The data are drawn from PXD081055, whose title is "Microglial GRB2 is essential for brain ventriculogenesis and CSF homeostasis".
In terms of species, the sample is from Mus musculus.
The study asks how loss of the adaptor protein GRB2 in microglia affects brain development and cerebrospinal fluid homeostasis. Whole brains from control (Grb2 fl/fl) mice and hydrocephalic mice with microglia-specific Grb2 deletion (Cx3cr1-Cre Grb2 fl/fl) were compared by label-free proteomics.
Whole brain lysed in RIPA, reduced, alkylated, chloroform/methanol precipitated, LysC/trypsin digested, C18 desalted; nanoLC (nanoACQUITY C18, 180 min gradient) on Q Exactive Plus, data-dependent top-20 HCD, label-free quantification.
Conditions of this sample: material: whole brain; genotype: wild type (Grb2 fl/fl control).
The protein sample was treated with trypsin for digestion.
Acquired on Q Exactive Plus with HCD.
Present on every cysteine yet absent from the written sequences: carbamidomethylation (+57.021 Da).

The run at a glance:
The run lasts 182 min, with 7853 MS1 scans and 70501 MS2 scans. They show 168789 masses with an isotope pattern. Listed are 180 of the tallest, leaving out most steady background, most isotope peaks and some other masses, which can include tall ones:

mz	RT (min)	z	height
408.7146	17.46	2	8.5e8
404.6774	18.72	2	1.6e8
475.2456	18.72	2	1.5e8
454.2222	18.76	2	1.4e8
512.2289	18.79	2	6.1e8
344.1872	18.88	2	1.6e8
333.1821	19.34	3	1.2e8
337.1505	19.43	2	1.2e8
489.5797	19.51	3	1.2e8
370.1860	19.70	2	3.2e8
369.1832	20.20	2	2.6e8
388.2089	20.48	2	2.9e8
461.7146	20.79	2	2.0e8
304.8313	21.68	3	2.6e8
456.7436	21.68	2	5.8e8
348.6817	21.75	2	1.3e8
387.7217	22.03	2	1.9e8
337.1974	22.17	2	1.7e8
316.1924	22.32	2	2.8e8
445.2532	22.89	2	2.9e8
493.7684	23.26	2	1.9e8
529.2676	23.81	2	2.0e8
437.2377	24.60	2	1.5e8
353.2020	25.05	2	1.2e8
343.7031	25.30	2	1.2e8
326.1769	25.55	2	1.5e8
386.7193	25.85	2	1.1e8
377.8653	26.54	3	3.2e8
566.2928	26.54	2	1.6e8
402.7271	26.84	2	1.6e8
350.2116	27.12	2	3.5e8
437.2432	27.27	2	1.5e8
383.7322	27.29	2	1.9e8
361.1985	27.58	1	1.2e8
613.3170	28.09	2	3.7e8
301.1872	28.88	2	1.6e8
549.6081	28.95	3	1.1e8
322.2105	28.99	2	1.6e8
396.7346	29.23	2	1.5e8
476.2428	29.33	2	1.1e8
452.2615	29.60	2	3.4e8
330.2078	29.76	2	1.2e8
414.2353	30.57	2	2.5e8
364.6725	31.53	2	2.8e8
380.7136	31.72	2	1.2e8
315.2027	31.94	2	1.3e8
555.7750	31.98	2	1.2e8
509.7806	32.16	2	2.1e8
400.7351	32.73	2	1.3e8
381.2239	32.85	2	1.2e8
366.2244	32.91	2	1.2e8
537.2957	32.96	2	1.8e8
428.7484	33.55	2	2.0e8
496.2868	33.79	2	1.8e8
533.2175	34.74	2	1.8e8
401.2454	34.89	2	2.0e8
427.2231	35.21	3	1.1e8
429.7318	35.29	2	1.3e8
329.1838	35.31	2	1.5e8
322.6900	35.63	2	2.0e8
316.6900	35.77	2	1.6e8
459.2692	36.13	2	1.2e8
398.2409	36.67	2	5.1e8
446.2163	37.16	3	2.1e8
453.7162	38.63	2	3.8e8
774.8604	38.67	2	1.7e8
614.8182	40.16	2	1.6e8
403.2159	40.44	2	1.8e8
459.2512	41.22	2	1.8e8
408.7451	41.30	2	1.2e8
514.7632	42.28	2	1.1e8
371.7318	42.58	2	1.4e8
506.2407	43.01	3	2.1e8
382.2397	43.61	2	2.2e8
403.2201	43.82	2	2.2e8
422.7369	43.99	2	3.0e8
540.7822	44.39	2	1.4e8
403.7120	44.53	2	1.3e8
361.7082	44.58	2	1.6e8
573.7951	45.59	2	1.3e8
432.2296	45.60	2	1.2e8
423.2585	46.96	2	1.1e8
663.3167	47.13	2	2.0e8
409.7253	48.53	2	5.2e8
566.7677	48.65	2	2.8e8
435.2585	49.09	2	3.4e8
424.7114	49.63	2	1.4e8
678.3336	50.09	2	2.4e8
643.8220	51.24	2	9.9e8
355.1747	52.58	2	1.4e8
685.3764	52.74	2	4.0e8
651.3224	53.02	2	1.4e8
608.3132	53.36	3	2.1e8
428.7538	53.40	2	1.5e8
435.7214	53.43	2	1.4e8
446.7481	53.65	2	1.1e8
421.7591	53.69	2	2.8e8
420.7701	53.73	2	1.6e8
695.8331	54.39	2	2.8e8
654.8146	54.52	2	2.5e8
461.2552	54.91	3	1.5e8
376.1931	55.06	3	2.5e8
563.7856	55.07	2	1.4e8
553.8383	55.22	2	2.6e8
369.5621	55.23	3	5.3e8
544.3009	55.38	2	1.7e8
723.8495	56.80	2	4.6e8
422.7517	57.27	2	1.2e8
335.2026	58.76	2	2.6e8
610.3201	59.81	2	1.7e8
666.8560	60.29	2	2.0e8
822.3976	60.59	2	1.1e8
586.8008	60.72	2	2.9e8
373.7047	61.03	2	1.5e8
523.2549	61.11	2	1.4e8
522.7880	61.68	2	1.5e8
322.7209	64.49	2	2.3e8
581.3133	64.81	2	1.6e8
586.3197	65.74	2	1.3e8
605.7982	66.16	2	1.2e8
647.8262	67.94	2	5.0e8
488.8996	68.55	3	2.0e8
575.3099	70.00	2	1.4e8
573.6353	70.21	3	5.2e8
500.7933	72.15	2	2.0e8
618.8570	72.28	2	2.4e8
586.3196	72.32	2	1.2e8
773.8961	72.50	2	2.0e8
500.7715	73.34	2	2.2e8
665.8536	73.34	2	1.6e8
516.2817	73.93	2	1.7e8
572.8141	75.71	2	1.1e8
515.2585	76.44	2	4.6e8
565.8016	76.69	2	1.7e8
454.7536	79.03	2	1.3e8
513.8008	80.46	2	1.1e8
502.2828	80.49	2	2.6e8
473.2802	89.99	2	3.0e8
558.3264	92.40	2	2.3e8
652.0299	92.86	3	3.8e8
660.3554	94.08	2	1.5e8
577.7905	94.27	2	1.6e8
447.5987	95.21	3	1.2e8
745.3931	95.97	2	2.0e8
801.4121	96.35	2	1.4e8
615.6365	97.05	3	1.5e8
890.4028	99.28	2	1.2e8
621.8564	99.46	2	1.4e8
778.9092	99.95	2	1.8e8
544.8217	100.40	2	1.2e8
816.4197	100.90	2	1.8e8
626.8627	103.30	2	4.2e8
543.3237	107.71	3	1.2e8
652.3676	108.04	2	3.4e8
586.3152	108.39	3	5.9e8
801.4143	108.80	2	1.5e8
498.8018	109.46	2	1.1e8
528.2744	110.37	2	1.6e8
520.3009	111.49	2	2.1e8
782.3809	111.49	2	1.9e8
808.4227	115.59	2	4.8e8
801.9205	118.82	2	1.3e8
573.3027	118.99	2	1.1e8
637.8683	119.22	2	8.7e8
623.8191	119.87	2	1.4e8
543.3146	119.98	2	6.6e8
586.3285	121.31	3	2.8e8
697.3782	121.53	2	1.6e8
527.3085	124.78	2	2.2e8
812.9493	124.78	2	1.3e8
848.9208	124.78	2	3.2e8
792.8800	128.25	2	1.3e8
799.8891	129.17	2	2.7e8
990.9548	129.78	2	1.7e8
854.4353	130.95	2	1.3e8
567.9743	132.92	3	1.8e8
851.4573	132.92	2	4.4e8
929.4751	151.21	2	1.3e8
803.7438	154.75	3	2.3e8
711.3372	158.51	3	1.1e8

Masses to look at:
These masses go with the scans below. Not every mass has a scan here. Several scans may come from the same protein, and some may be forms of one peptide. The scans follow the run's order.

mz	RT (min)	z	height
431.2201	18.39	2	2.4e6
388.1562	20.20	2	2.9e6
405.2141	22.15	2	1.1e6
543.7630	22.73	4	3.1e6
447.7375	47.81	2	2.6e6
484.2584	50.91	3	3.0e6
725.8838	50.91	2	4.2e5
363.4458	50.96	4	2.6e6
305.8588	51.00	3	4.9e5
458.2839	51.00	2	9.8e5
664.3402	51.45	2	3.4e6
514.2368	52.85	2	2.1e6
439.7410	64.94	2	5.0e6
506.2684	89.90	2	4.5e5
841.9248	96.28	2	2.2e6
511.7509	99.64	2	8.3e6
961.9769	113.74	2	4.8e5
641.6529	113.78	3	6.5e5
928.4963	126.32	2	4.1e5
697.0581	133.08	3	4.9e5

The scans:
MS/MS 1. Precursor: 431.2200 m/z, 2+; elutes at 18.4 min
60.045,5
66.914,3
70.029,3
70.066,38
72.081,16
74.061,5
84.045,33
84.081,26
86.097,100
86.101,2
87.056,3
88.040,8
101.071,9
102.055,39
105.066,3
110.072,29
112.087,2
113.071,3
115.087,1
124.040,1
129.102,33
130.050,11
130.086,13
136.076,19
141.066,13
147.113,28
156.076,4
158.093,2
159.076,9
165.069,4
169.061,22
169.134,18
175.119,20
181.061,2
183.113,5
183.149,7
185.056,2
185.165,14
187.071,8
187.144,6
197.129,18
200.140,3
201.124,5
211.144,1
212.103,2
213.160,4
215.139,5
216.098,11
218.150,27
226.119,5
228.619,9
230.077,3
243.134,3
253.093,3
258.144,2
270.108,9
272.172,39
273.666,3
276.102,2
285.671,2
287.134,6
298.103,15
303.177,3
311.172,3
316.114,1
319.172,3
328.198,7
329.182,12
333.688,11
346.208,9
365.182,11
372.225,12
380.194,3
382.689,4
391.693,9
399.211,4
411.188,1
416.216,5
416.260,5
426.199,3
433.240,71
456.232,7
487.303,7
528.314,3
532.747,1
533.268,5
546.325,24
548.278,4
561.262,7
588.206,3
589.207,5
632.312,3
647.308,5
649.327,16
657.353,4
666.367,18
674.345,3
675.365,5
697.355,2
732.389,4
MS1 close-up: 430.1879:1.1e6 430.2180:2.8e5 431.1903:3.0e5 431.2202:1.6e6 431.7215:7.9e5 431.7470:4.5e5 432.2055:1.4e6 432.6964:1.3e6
Assignments: y1 +K (147.113), y2 +A (218.150), y3 +Q (346.208), y4 +S (433.240), y5 +L (546.325), y5^2 (273.666), y6 +E (675.365), y7 +G (732.389), b2 +EG (187.071), b3 +E (316.114), y1-H2O (129.102), y1-NH3 (130.086), y2-H2O (200.140), y2-NH3 (201.124), y3-H2O (328.198), y3-NH3 (329.182), y4-NH3 (416.216), y5-H2O (528.314), y6-H2O (657.353), b2-H2O (169.061), b3-H2O (298.103), b4-H2O (411.188), a1 (102.055), a2 (159.076), internal SQA (287.134), immonium S (60.045), immonium E-H2O (84.045), immonium K-NH3 (84.081), immonium L/I (86.097), immonium Q (101.071)
First choice: EGELSQAK
Est. probability: 99%

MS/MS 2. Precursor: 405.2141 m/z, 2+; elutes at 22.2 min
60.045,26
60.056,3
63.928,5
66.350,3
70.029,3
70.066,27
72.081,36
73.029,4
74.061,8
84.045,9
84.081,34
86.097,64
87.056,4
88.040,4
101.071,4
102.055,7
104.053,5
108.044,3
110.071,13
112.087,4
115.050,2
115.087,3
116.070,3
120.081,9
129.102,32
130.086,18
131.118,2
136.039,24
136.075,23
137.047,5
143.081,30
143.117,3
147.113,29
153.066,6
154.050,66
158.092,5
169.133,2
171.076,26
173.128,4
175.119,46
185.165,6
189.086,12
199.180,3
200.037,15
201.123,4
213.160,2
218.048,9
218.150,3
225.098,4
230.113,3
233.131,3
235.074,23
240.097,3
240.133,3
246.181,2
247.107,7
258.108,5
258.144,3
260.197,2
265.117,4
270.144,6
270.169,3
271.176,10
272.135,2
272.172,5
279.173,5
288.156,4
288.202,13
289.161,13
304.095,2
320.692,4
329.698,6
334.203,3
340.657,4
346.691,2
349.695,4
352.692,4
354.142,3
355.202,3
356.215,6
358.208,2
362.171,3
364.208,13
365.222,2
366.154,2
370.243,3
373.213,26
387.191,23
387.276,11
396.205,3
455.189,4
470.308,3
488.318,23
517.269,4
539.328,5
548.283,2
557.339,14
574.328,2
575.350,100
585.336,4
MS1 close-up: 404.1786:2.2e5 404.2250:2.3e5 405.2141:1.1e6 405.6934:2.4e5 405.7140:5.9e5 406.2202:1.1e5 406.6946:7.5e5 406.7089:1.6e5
Assignments: y1 +R (175.119), y2 +I (288.202), y4 +TV (488.318), y5 +S (575.350), b2 +SM[+15.9949] (235.074), y1-NH3 (158.092), y2-NH3 (271.176), y3-NH3 (370.243), y4-H2O (470.308), y5-H2O (557.339), y5-H2O^2 (279.173), y6-H2O^2 (352.692), b2-CH4SO (171.076), b3-CH4SO (258.108), b3-H2O (304.095), a1 (60.045), p-CH4SO^2 (373.213), p-H2O^2 (396.205), internal STV-H2O (270.144), internal STV (288.156), immonium V (72.081), immonium T (74.061), immonium L/I (86.097), immonium M (104.053), immonium R-NH3 (112.087)
First choice: SM[+15.9949]STVIR
Est. probability: 98%

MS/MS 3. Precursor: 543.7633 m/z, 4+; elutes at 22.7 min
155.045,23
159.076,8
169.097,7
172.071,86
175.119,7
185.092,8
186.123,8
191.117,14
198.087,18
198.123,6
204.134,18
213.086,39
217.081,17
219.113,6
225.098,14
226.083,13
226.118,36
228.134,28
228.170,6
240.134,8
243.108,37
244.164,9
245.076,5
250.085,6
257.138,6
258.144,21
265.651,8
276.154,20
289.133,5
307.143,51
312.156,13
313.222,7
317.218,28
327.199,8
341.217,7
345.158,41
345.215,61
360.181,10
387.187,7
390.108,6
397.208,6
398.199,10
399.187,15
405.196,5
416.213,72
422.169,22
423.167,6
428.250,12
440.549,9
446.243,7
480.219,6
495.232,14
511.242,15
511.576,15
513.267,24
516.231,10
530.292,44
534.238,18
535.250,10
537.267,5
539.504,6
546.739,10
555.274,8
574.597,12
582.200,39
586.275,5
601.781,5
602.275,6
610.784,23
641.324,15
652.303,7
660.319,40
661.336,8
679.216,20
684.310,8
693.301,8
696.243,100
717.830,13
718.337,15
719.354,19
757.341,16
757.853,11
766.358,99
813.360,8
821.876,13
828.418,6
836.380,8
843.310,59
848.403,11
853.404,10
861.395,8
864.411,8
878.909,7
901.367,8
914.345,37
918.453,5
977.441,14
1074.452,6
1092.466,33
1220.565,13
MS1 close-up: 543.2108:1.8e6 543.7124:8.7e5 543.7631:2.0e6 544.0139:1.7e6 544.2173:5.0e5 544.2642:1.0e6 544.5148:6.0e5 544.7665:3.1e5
Assignments: none
First choice: no reliable match

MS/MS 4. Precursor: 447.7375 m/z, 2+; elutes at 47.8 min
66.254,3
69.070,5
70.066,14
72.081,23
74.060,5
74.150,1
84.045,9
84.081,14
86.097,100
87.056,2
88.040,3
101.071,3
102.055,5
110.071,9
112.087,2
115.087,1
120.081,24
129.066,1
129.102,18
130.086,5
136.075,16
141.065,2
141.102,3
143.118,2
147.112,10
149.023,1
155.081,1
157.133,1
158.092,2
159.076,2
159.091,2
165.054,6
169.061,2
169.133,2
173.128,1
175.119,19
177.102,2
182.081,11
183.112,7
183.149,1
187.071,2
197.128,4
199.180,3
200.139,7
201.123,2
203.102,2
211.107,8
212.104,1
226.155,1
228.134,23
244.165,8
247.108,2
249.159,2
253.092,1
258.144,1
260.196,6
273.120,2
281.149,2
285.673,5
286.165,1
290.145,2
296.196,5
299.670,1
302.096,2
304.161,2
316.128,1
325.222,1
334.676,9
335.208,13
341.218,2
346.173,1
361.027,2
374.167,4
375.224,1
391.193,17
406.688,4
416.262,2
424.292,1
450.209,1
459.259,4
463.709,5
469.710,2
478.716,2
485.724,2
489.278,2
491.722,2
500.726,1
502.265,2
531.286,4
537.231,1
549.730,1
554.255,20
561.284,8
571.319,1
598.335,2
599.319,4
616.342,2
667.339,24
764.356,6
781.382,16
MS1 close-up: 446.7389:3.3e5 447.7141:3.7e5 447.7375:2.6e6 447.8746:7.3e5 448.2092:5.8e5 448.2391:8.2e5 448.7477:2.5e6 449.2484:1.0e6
Assignments: y1 +R (175.119), y2 +D (290.145), y3 +T (391.193), y4 +Y (554.255), y5 +L (667.339), y6 +N (781.382), b2 +IN (228.134), b3 +L (341.218), y1-NH3 (158.092), y2-NH3 (273.120), y3-NH3 (374.167), y4-NH3 (537.231), y6-NH3 (764.356), b2-NH3 (211.107), a2 (200.139), immonium T (74.060), immonium L/I (86.097), immonium N (87.056), immonium D (88.040), immonium R-NH3 (112.087), immonium Y (136.075)
First choice: INLYTDR
Est. probability: 99%

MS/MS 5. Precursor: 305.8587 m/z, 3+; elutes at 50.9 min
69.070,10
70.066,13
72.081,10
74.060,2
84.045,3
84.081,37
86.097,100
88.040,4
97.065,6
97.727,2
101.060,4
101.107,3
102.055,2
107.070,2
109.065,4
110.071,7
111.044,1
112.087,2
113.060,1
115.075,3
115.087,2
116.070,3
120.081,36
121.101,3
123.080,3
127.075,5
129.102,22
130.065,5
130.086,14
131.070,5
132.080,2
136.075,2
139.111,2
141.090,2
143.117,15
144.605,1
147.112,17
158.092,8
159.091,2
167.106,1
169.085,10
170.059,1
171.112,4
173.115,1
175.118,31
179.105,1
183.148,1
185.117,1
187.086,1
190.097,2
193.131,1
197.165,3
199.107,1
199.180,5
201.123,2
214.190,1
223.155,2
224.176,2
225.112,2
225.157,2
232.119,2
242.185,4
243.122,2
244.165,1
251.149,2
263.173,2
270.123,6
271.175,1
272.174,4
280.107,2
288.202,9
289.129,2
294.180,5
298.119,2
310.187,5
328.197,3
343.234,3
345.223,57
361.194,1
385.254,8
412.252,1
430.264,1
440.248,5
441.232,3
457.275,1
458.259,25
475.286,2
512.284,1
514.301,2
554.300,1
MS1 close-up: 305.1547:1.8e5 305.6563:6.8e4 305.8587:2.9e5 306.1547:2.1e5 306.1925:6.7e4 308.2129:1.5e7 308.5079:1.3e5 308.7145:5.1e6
Assignments: y1 +R (175.118), y2 +I (288.202), y2^2 (144.605), y3 +G (345.223), y3^2 (173.115), b2 +KL (242.185), b3 +T (343.234), b4 +D (458.259), y1-NH3 (158.092), y2-NH3 (271.175), y3-NH3 (328.197), b2-H2O (224.176), b2-NH3 (225.157), b4-H2O (440.248), b4-NH3 (441.232), a1 (101.107), a2 (214.190), a4 (430.264), internal IG-CO (143.117), internal IG (171.112), immonium T (74.060), immonium K-NH3 (84.081), immonium L/I (86.097), immonium D (88.040), immonium R-NH3 (112.087)
First choice: KLTDIGIR
Est. probability: 99%

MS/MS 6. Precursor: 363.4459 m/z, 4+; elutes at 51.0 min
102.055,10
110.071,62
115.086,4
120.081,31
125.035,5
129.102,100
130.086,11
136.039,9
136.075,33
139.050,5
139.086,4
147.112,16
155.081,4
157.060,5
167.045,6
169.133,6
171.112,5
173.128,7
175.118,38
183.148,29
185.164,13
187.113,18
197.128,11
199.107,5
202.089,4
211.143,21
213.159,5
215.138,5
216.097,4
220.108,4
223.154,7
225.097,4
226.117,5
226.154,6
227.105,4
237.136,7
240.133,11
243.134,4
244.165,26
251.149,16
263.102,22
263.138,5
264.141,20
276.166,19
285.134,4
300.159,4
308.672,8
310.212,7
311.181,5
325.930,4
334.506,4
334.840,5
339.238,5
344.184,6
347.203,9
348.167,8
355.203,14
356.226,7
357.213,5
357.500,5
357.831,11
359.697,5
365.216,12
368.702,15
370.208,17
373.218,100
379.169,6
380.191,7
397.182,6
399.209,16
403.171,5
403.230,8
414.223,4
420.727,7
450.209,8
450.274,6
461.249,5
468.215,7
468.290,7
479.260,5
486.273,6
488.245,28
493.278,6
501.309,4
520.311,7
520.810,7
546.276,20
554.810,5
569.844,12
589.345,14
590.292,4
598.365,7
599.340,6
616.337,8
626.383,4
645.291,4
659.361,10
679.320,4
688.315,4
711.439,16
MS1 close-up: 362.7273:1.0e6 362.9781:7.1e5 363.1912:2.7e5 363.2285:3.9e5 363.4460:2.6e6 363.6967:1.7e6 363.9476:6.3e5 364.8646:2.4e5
Assignments: y1 +R (175.118), y2 +T (276.166), y3 +P (373.218), y3^2 (187.113), y4 +D (488.245), y5 +K (616.337), y5^2 (308.672), y6^2 +I (365.216), y8^2 +LE (486.273), y9^2 +H (554.810), y9^3 (370.208), y10^3 +V (403.230), y5-NH3^2 (300.159), y7-H2O^2 (420.727), a2 (216.097), internal IKD (357.213), internal HLE (380.191), internal EVHL (479.260), internal HLEI (493.278), immonium E (102.055), immonium H (110.071)
First choice: NEVHLEIKDPTR
Est. probability: 99%
Apparently also in the isolation window: ASHTAPQVLFSHR (4+), giving b4 (397.182), y3 (399.209), y4 (546.276), y5 (659.361)

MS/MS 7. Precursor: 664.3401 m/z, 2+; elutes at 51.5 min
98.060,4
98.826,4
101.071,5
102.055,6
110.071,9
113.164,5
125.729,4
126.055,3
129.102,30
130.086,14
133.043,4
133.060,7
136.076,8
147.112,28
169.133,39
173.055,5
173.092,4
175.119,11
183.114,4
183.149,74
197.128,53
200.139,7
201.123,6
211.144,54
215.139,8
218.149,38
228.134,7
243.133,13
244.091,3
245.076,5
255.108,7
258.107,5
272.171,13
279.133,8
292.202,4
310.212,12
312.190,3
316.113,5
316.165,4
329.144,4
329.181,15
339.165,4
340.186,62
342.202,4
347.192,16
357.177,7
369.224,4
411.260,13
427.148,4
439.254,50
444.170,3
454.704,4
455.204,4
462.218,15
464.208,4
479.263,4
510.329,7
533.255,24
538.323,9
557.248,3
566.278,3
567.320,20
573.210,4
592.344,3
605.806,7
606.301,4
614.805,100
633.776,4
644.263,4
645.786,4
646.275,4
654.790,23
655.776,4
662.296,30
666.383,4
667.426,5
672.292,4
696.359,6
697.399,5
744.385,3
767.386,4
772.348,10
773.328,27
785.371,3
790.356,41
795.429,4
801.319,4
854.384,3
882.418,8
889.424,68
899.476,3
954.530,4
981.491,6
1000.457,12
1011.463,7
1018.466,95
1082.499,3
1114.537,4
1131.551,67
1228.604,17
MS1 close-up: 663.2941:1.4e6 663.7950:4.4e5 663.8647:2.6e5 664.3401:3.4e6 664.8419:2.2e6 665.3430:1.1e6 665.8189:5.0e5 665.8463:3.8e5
Assignments: y1 +K (147.112), y2 +A (218.149), y3 +E (347.192), y4 +D (462.218), y5 +A (533.255), y6 +E (662.296), y7 +Q (790.356), y8 +V (889.424), y9 +E (1018.466), y10 +L (1131.551), y10^2 (566.278), y11 +P (1228.604), y11^2 (614.805), b2 +VP (197.128), b3 +L (310.212), b4 +E (439.254), b5 +V (538.323), b6 +Q (666.383), b7 +E (795.429), b9 +AD (981.491), y1-H2O (129.102), y1-NH3 (130.086), y2-H2O (200.139), y2-NH3 (201.123), y3-H2O (329.181), y7-H2O (772.348), y7-NH3 (773.328), y9-H2O (1000.457), b3-H2O (292.202), a2 (169.133), a4 (411.260), a5 (510.329), internal PL-CO (183.149), internal PL (211.144), internal LE-CO (215.139), internal VQ (228.134), internal LE (243.133), internal DE (245.076), internal QE (258.107), internal EAD (316.113), internal QEA (329.144), internal EVQ-H2O (339.165), internal PLE (340.186), internal LEV (342.202), internal EVQ (357.177), internal QEAD (444.170), internal PLEVQE (696.359), immonium Q (101.071), immonium E (102.055)
First choice: VPLEVQEADEAK
Est. probability: 99%

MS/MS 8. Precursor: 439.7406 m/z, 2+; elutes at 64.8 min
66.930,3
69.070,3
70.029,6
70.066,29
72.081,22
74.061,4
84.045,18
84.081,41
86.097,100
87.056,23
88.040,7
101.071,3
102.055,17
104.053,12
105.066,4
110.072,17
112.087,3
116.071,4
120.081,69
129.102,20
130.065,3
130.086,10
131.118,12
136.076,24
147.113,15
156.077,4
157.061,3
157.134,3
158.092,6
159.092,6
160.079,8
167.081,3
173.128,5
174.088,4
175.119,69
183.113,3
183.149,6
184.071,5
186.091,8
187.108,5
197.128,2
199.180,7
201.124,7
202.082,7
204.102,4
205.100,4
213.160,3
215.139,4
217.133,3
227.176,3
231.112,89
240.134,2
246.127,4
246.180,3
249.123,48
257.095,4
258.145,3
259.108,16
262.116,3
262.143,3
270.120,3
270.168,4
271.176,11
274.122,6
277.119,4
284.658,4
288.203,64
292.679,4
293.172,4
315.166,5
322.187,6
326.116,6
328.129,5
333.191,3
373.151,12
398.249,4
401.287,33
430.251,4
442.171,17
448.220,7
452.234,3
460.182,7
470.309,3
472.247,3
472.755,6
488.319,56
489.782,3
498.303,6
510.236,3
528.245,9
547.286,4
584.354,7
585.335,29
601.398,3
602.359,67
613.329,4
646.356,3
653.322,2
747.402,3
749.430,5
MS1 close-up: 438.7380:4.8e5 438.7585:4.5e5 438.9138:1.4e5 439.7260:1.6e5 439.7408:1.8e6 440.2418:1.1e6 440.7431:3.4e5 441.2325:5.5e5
Assignments: y1 +R (175.119), y2 +I (288.203), y3 +L (401.287), y4 +S (488.319), y5 +N (602.359), y6 +F (749.430), b2 +EF (277.119), y1-NH3 (158.092), y2-NH3 (271.176), y4-H2O (470.309), y5-H2O (584.354), y5-NH3 (585.335), y5-H2O^2 (292.679), y5-NH3^2 (293.172), b2-H2O (259.108), b3-H2O (373.151), b4-H2O (460.182), a1 (102.055), a2 (249.123), internal SL-CO (173.128), internal NS-CO (174.088), internal SL-H2O (183.113), internal NS-H2O (184.071), internal LI-CO (199.180), internal SL (201.124), internal NS (202.082), internal LI (227.176), internal NSL (315.166), immonium E-H2O (84.045), immonium L/I (86.097), immonium N (87.056), immonium R-NH3 (112.087), immonium F (120.081)
First choice: EFNSLIR
Est. probability: 99%

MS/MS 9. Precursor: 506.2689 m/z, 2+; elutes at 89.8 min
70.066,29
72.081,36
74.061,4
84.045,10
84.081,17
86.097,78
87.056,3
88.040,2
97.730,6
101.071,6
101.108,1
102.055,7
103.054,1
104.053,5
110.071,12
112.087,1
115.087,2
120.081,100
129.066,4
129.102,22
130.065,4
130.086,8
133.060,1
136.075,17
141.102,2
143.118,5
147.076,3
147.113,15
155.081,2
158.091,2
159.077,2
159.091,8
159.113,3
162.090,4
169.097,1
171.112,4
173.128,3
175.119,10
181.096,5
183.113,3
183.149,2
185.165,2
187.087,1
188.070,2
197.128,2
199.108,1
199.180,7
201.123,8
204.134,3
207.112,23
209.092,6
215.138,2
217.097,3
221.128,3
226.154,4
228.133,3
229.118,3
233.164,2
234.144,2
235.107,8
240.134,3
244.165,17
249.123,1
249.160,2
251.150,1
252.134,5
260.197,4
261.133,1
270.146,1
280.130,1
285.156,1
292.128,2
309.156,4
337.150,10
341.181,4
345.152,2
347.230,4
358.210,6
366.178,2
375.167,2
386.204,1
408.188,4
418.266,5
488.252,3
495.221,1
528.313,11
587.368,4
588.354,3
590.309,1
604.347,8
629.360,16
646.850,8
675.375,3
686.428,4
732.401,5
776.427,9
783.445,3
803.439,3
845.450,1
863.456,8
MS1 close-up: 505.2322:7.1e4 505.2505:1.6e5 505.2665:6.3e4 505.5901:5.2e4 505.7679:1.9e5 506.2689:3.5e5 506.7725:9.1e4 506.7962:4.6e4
Assignments: y1 +K (147.113), y2 +I (260.197), y3 +S (347.230), y4 +A (418.266), y5 +W (604.347), y6 +A (675.375), y7 +G (732.401), y8 +A (803.439), b2 +[-17.0265]-QP (209.092), b3 +A (280.130), b4 +G (337.150), b5 +A (408.188), y1-H2O (129.102), y1-NH3 (130.086), a1 (84.045), a2 (181.096), a3 (252.134), a4 (309.156), immonium P (70.066), immonium K-NH3 (84.081), immonium L/I (86.097), immonium Q (101.071), immonium K (101.108), immonium W (159.091)
First choice: [-17.0265]-QPAGAWASIK
Est. probability: 99%

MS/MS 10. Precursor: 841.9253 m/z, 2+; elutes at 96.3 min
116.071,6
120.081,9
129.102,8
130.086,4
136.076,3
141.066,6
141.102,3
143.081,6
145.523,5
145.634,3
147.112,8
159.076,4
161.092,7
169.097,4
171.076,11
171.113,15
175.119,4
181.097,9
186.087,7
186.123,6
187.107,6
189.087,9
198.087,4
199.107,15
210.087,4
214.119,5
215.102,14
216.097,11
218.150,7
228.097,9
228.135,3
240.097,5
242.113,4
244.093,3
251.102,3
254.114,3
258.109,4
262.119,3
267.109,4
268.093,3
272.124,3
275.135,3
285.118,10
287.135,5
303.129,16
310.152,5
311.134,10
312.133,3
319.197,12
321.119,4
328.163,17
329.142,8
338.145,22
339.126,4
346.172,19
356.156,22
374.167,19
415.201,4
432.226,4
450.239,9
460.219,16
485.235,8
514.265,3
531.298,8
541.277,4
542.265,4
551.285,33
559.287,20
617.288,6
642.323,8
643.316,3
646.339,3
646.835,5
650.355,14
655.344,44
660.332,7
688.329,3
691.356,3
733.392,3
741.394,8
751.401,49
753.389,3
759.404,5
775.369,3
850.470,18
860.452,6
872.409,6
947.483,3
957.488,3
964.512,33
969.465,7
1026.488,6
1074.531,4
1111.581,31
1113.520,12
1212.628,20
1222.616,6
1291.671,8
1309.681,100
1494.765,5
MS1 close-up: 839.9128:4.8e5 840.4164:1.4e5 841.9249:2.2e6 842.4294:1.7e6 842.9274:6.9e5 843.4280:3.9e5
Assignments: y1 +K (147.112), y2 +A (218.150), y3 +T (319.197), y4 +M (450.239), y5 +T (551.285), y6 +V (650.355), y7 +T (751.401), y8 +V (850.470), y9 +N (964.512), y10 +F (1111.581), y11 +T (1212.628), y12 +P (1309.681), y12^2 (655.344), y15 +GGA (1494.765), b2 +ST (189.087), b4 +GG (303.129), b5 +A (374.167), y1-H2O (129.102), y1-NH3 (130.086), y4-H2O (432.226), y7-H2O (733.392), y9-NH3 (947.483), y12-H2O (1291.671), y12-H2O^2 (646.339), y12-NH3^2 (646.835), b2-H2O (171.076), b3-H2O (228.097), b4-H2O (285.118), b5-H2O (356.156), a2 (161.092), a4 (275.135), a5 (346.172), internal TG-H2O (141.066), internal AP-CO (141.102), internal TG (159.076), internal AP (169.097), internal PT-CO (171.113), internal PT-H2O (181.097), internal GGA (186.087), internal NV-CO (186.123), internal TGG-H2O (198.087), internal PT (199.107), internal NV (214.119), internal TGG (216.097), internal FN (262.119), internal TGGA (287.135), internal PTFN (460.219), internal PTFNV (559.287), internal PTFNVT (660.332), immonium F (120.081)
First choice: STGGAPTFNVTVTMTAK
Est. probability: 99%

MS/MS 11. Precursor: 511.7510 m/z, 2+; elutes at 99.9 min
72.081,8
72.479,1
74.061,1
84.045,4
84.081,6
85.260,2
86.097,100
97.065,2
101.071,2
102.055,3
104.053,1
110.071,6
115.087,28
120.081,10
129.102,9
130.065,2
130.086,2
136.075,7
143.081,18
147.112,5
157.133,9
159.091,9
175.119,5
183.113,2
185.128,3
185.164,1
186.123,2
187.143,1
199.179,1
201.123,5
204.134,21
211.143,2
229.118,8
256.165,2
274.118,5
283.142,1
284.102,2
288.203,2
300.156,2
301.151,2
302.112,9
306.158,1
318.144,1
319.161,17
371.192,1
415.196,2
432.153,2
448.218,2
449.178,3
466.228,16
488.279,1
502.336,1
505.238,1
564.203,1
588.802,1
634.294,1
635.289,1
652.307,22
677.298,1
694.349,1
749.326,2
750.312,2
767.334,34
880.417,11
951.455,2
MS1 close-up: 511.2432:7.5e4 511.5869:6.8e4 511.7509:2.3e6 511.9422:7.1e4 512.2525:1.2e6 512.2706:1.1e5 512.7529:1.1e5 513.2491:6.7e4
Assignments: y1 +K (147.112), y2 +G (204.134), y3 +D (319.161), y4 +F (466.228), y5 +W (652.307), y6 +D (767.334), y7 +I (880.417), y8 +A (951.455), b2 +AA (143.081), b3 +I (256.165), b4 +D (371.192), y1-H2O (129.102), y1-NH3 (130.086), y2-H2O (186.123), y3-H2O (301.151), y4-H2O (448.218), y5-H2O (634.294), y5-NH3^2 (318.144), y6-H2O (749.326), y6-NH3 (750.312), a2 (115.087), internal AI-CO (157.133), internal AI (185.128), internal ID-CO (201.123), internal ID (229.118), internal DW-CO (274.118), internal AID (300.156), internal DW (302.112), internal IDW (415.196), internal DWF (449.178), immonium K-NH3 (84.081), immonium L/I (86.097), immonium F (120.081), immonium W (159.091)
First choice: AAIDWFDGK
Est. probability: 99%

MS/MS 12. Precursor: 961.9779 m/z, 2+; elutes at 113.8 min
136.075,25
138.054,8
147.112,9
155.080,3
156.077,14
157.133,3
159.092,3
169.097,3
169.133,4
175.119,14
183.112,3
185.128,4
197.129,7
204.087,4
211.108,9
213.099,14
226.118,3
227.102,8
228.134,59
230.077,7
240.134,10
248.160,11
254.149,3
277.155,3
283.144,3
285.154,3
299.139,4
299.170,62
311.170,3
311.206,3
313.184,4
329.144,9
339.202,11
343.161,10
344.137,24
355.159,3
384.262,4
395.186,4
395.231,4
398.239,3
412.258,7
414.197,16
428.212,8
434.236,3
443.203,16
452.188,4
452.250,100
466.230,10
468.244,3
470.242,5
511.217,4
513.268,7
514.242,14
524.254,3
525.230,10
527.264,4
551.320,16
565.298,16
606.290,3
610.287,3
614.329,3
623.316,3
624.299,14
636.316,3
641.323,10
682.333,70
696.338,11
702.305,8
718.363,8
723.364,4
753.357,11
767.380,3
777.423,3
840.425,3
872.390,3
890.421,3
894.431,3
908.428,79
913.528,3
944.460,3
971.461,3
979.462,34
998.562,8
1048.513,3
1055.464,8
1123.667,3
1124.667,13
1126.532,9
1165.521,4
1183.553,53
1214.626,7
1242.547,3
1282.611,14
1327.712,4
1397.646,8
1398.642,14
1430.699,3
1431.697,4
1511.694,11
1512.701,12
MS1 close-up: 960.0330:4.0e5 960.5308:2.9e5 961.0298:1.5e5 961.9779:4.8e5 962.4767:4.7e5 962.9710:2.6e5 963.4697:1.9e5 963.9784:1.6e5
Assignments: y1 +H (156.077), y2 +G (213.099), y3 +M (344.137), y4 +V (443.203), y5 +A (514.242), y7 +PA (682.333), y9 +PE (908.428), y10 +A (979.462), y11 +F (1126.532), y12 +G (1183.553), y13 +V (1282.611), y14 +D (1397.646), y15 +N (1511.694), b2 +VQ (228.134), b3 +A (299.170), b4 +L (412.258), b6 +ND (641.323), y9-H2O (890.421), b2-NH3 (211.108), b4-NH3 (395.231), b6-H2O (623.316), b6-NH3 (624.299), b7-NH3 (723.364), a4 (384.262), internal AL-CO (157.133), internal AP (169.097), internal AL (185.128), internal PE (227.102), internal ND (230.077), internal PAA (240.134), internal QAL (313.184), internal NDV (329.144), internal PAAV (339.202), internal LND (343.161), internal ALND (414.197), internal PEPAA (466.230), internal PAAVM (470.242), internal PAAVMG (527.264), internal PEPAAV (565.298), y14+i (1398.642), y15+i (1512.701)
First choice: VQALNDVGFAPEPAAVMGH
Est. probability: 99%

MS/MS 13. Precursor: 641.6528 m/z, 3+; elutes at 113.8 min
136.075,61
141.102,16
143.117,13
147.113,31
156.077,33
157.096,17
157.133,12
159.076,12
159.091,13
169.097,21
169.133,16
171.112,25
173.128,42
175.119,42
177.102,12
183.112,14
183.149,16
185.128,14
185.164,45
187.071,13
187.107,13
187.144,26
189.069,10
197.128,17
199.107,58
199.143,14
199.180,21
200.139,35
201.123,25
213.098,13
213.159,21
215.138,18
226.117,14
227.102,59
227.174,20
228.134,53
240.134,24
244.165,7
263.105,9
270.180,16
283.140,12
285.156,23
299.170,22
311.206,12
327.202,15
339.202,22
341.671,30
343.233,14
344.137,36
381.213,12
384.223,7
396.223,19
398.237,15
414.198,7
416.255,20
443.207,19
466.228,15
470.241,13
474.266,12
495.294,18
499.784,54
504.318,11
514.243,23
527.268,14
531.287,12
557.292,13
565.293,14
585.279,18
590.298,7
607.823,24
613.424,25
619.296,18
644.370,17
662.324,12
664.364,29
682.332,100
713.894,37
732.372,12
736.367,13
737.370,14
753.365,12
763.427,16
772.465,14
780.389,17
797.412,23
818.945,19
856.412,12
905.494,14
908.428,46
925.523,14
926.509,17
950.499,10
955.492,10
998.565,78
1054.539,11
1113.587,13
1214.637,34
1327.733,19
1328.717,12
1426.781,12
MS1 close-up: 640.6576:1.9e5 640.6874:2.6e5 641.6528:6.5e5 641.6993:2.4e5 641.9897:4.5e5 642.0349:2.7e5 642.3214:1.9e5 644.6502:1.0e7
Same neutral mass as scan 12, in a different charge state and at about the same time. Shared peaks include that scan's b3, y1, y2, y3, y4, y5, y7 and y9.
Assignments: y1 +H (156.077), y2 +G (213.098), y3 +M (344.137), y4 +V (443.207), y5 +A (514.243), y6 +A (585.279), y7 +P (682.332), y7^2 (341.671), y9 +PE (908.428), b2 +VQ (228.134), b3 +A (299.170), b8 (797.412), b8-NH3 (780.389), a2 (200.139), internal PAA (240.134), internal PAAV (339.202), internal ALND (414.198), internal PEPAA (466.228), internal PAAVM (470.241), internal PEPAAV (565.293)
First choice: VQALNDVGFAPEPAAVMGH
Est. probability: 99%

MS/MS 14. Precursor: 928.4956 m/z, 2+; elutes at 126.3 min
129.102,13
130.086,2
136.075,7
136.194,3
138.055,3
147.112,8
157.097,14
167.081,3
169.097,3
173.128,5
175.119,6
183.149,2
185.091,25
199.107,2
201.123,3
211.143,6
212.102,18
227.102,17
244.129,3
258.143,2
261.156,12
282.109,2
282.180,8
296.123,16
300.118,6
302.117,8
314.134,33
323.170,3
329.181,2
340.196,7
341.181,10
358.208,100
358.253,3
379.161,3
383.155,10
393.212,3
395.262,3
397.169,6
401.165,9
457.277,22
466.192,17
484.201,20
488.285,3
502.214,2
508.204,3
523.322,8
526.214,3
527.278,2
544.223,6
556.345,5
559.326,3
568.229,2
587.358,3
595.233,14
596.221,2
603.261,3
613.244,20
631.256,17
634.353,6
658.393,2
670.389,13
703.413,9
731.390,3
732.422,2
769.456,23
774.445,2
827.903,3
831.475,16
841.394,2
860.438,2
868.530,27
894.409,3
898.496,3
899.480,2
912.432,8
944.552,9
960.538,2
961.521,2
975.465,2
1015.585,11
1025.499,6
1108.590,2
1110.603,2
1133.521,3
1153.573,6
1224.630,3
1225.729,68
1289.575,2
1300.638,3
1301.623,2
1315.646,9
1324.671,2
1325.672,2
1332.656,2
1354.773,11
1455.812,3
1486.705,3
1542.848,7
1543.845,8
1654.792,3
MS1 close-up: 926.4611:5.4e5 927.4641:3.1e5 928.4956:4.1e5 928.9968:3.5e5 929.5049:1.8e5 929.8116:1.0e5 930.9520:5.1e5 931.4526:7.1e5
Assignments: y1 +K (147.112), y2 +N (261.156), y3 +P (358.208), y4 +V (457.277), y5 +V (556.345), y6 +F (703.413), y7 +A (774.445), y8 +G (831.475), y9 +L (944.552), y10 +A (1015.585), y12 +PL (1225.729), y13 +E (1354.773), y14 +T (1455.812), y15 +S (1542.848), b2 +SP (185.091), b3 +E (314.134), b4 +S (401.165), b5 +T (502.214), b6 +E (631.256), b8 +PL (841.394), b9 +A (912.432), b12 +LGA (1153.573), b13 +F (1300.638), y1-H2O (129.102), y1-NH3 (130.086), y2-NH3 (244.129), y3-H2O (340.196), y3-NH3 (341.181), b2-H2O (167.081), b3-H2O (296.123), b4-H2O (383.155), b5-H2O (484.201), b6-H2O (613.244), b9-H2O (894.409), a2 (157.097), a6 (603.261), internal PL-CO (183.149), internal PE-CO (199.107), internal PL (211.143), internal PN (212.102), internal PE (227.102), internal PLA (282.180), internal PLAL (395.262), internal PLALGA (523.322), internal PESTE (544.223), y15+i (1543.845)
First choice: SPESTEPLALGAFVVPNK
Est. probability: 98%

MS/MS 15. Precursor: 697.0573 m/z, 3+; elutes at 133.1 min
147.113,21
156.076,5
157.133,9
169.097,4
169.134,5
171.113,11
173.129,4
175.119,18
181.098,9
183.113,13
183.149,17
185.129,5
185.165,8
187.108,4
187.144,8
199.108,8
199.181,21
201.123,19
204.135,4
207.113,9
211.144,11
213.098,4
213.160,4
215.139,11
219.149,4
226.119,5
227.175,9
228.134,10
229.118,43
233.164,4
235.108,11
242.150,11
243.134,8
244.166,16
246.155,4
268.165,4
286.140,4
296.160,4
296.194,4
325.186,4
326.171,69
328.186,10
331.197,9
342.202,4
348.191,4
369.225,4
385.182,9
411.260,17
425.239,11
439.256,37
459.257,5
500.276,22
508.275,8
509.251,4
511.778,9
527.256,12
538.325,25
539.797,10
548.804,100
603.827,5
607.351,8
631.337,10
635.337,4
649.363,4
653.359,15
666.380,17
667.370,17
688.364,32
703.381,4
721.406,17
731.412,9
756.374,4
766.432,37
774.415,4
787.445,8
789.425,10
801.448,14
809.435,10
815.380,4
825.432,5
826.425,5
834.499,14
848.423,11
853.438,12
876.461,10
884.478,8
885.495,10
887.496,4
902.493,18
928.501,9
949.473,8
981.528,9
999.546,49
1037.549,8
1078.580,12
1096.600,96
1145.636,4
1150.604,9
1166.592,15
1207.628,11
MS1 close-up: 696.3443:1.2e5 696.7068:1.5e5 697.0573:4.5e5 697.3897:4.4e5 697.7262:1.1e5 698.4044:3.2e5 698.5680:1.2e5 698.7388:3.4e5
Assignments: y1 +K (147.113), y2 +P (244.166), y3 +S (331.197), y4 +Q (459.257), y6 +TQ (688.364), y7 +I (801.448), y8 +T (902.493), y9 +P (999.546), y9^2 (500.276), y10 +P (1096.600), y10^2 (548.804), b2 +LD (229.118), b3 +V (328.186), b4 +P (425.239), b5 +L (538.325), b6 +D (653.359), b7 +L (766.432), y8-H2O (884.478), y9-H2O (981.528), y10-H2O (1078.580), y10-H2O^2 (539.797), y11-NH3 (1207.628), y11-H2O^2 (603.827), b6-H2O (635.337), a2 (201.123), internal PT-CO (171.113), internal PT-H2O (181.098), internal PL-CO (183.149), internal LV-CO (185.165), internal TI-CO (187.144), internal PT (199.108), internal PL (211.144), internal LV (213.160), internal TI (215.139), internal QP (226.119), internal VQ (228.134), internal PPT (296.160), internal VQP (325.186), internal PLD (326.171), internal LDL (342.202), internal PLDL (439.256), internal PLDLVQ (666.380)
First choice: LDVPLDLVQPPTITQQSPK
Est. probability: 99%

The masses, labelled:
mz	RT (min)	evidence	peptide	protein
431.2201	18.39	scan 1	EGELSQAK	Akap5
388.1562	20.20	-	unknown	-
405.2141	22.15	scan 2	SM[+15.9949]STVIR	Atp2b4
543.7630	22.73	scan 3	unknown	-
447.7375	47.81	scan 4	INLYTDR	Fus
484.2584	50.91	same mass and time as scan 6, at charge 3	NEVHLEIKDPTR	Nrcam
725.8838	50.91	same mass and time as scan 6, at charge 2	NEVHLEIKDPTR	Nrcam
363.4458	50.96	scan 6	NEVHLEIKDPTR	Nrcam
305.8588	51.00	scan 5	KLTDIGIR	a variant or close relative of Acadl
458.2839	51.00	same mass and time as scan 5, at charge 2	KLTDIGIR	a variant or close relative of Acadl
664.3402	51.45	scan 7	VPLEVQEADEAK	Vars1
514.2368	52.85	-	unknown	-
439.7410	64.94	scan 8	EFNSLIR	Atp2b4
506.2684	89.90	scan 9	[-17.0265]-QPAGAWASIK	Akap5
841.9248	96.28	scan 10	STGGAPTFNVTVTMTAK	Pfn1
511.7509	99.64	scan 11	AAIDWFDGK	Fus
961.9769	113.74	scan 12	VQALNDVGFAPEPAAVMGH	Nrcam
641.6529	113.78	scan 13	VQALNDVGFAPEPAAVMGH	Nrcam
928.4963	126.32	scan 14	SPESTEPLALGAFVVPNK	Exog
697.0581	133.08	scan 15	LDVPLDLVQPPTITQQSPK	Nrcam

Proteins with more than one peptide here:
- Scans 1 and 9: 2 peptides of A-kinase anchor protein 5 (Akap5, D3YVF0). These scans cover residues 72-81 and 369-376 of its 745 residues.
- Scans 2 and 8: 2 peptides of Plasma membrane calcium-transporting ATPase 4 (Atp2b4, Q6Q477). These scans cover residues 575-581 and 727-733 of its 1205 residues.
- Scans 4 and 11: 2 peptides of RNA-binding protein FUS (Fus, P56959). These scans cover residues 315-321 and 342-350 of its 518 residues.
- Scans 6, 12, 13 and 15: 3 peptides of Neuronal cell adhesion molecule (Nrcam, Q810U4). These scans cover residues 30-48, 530-541 and 815-833 of its 1256 residues.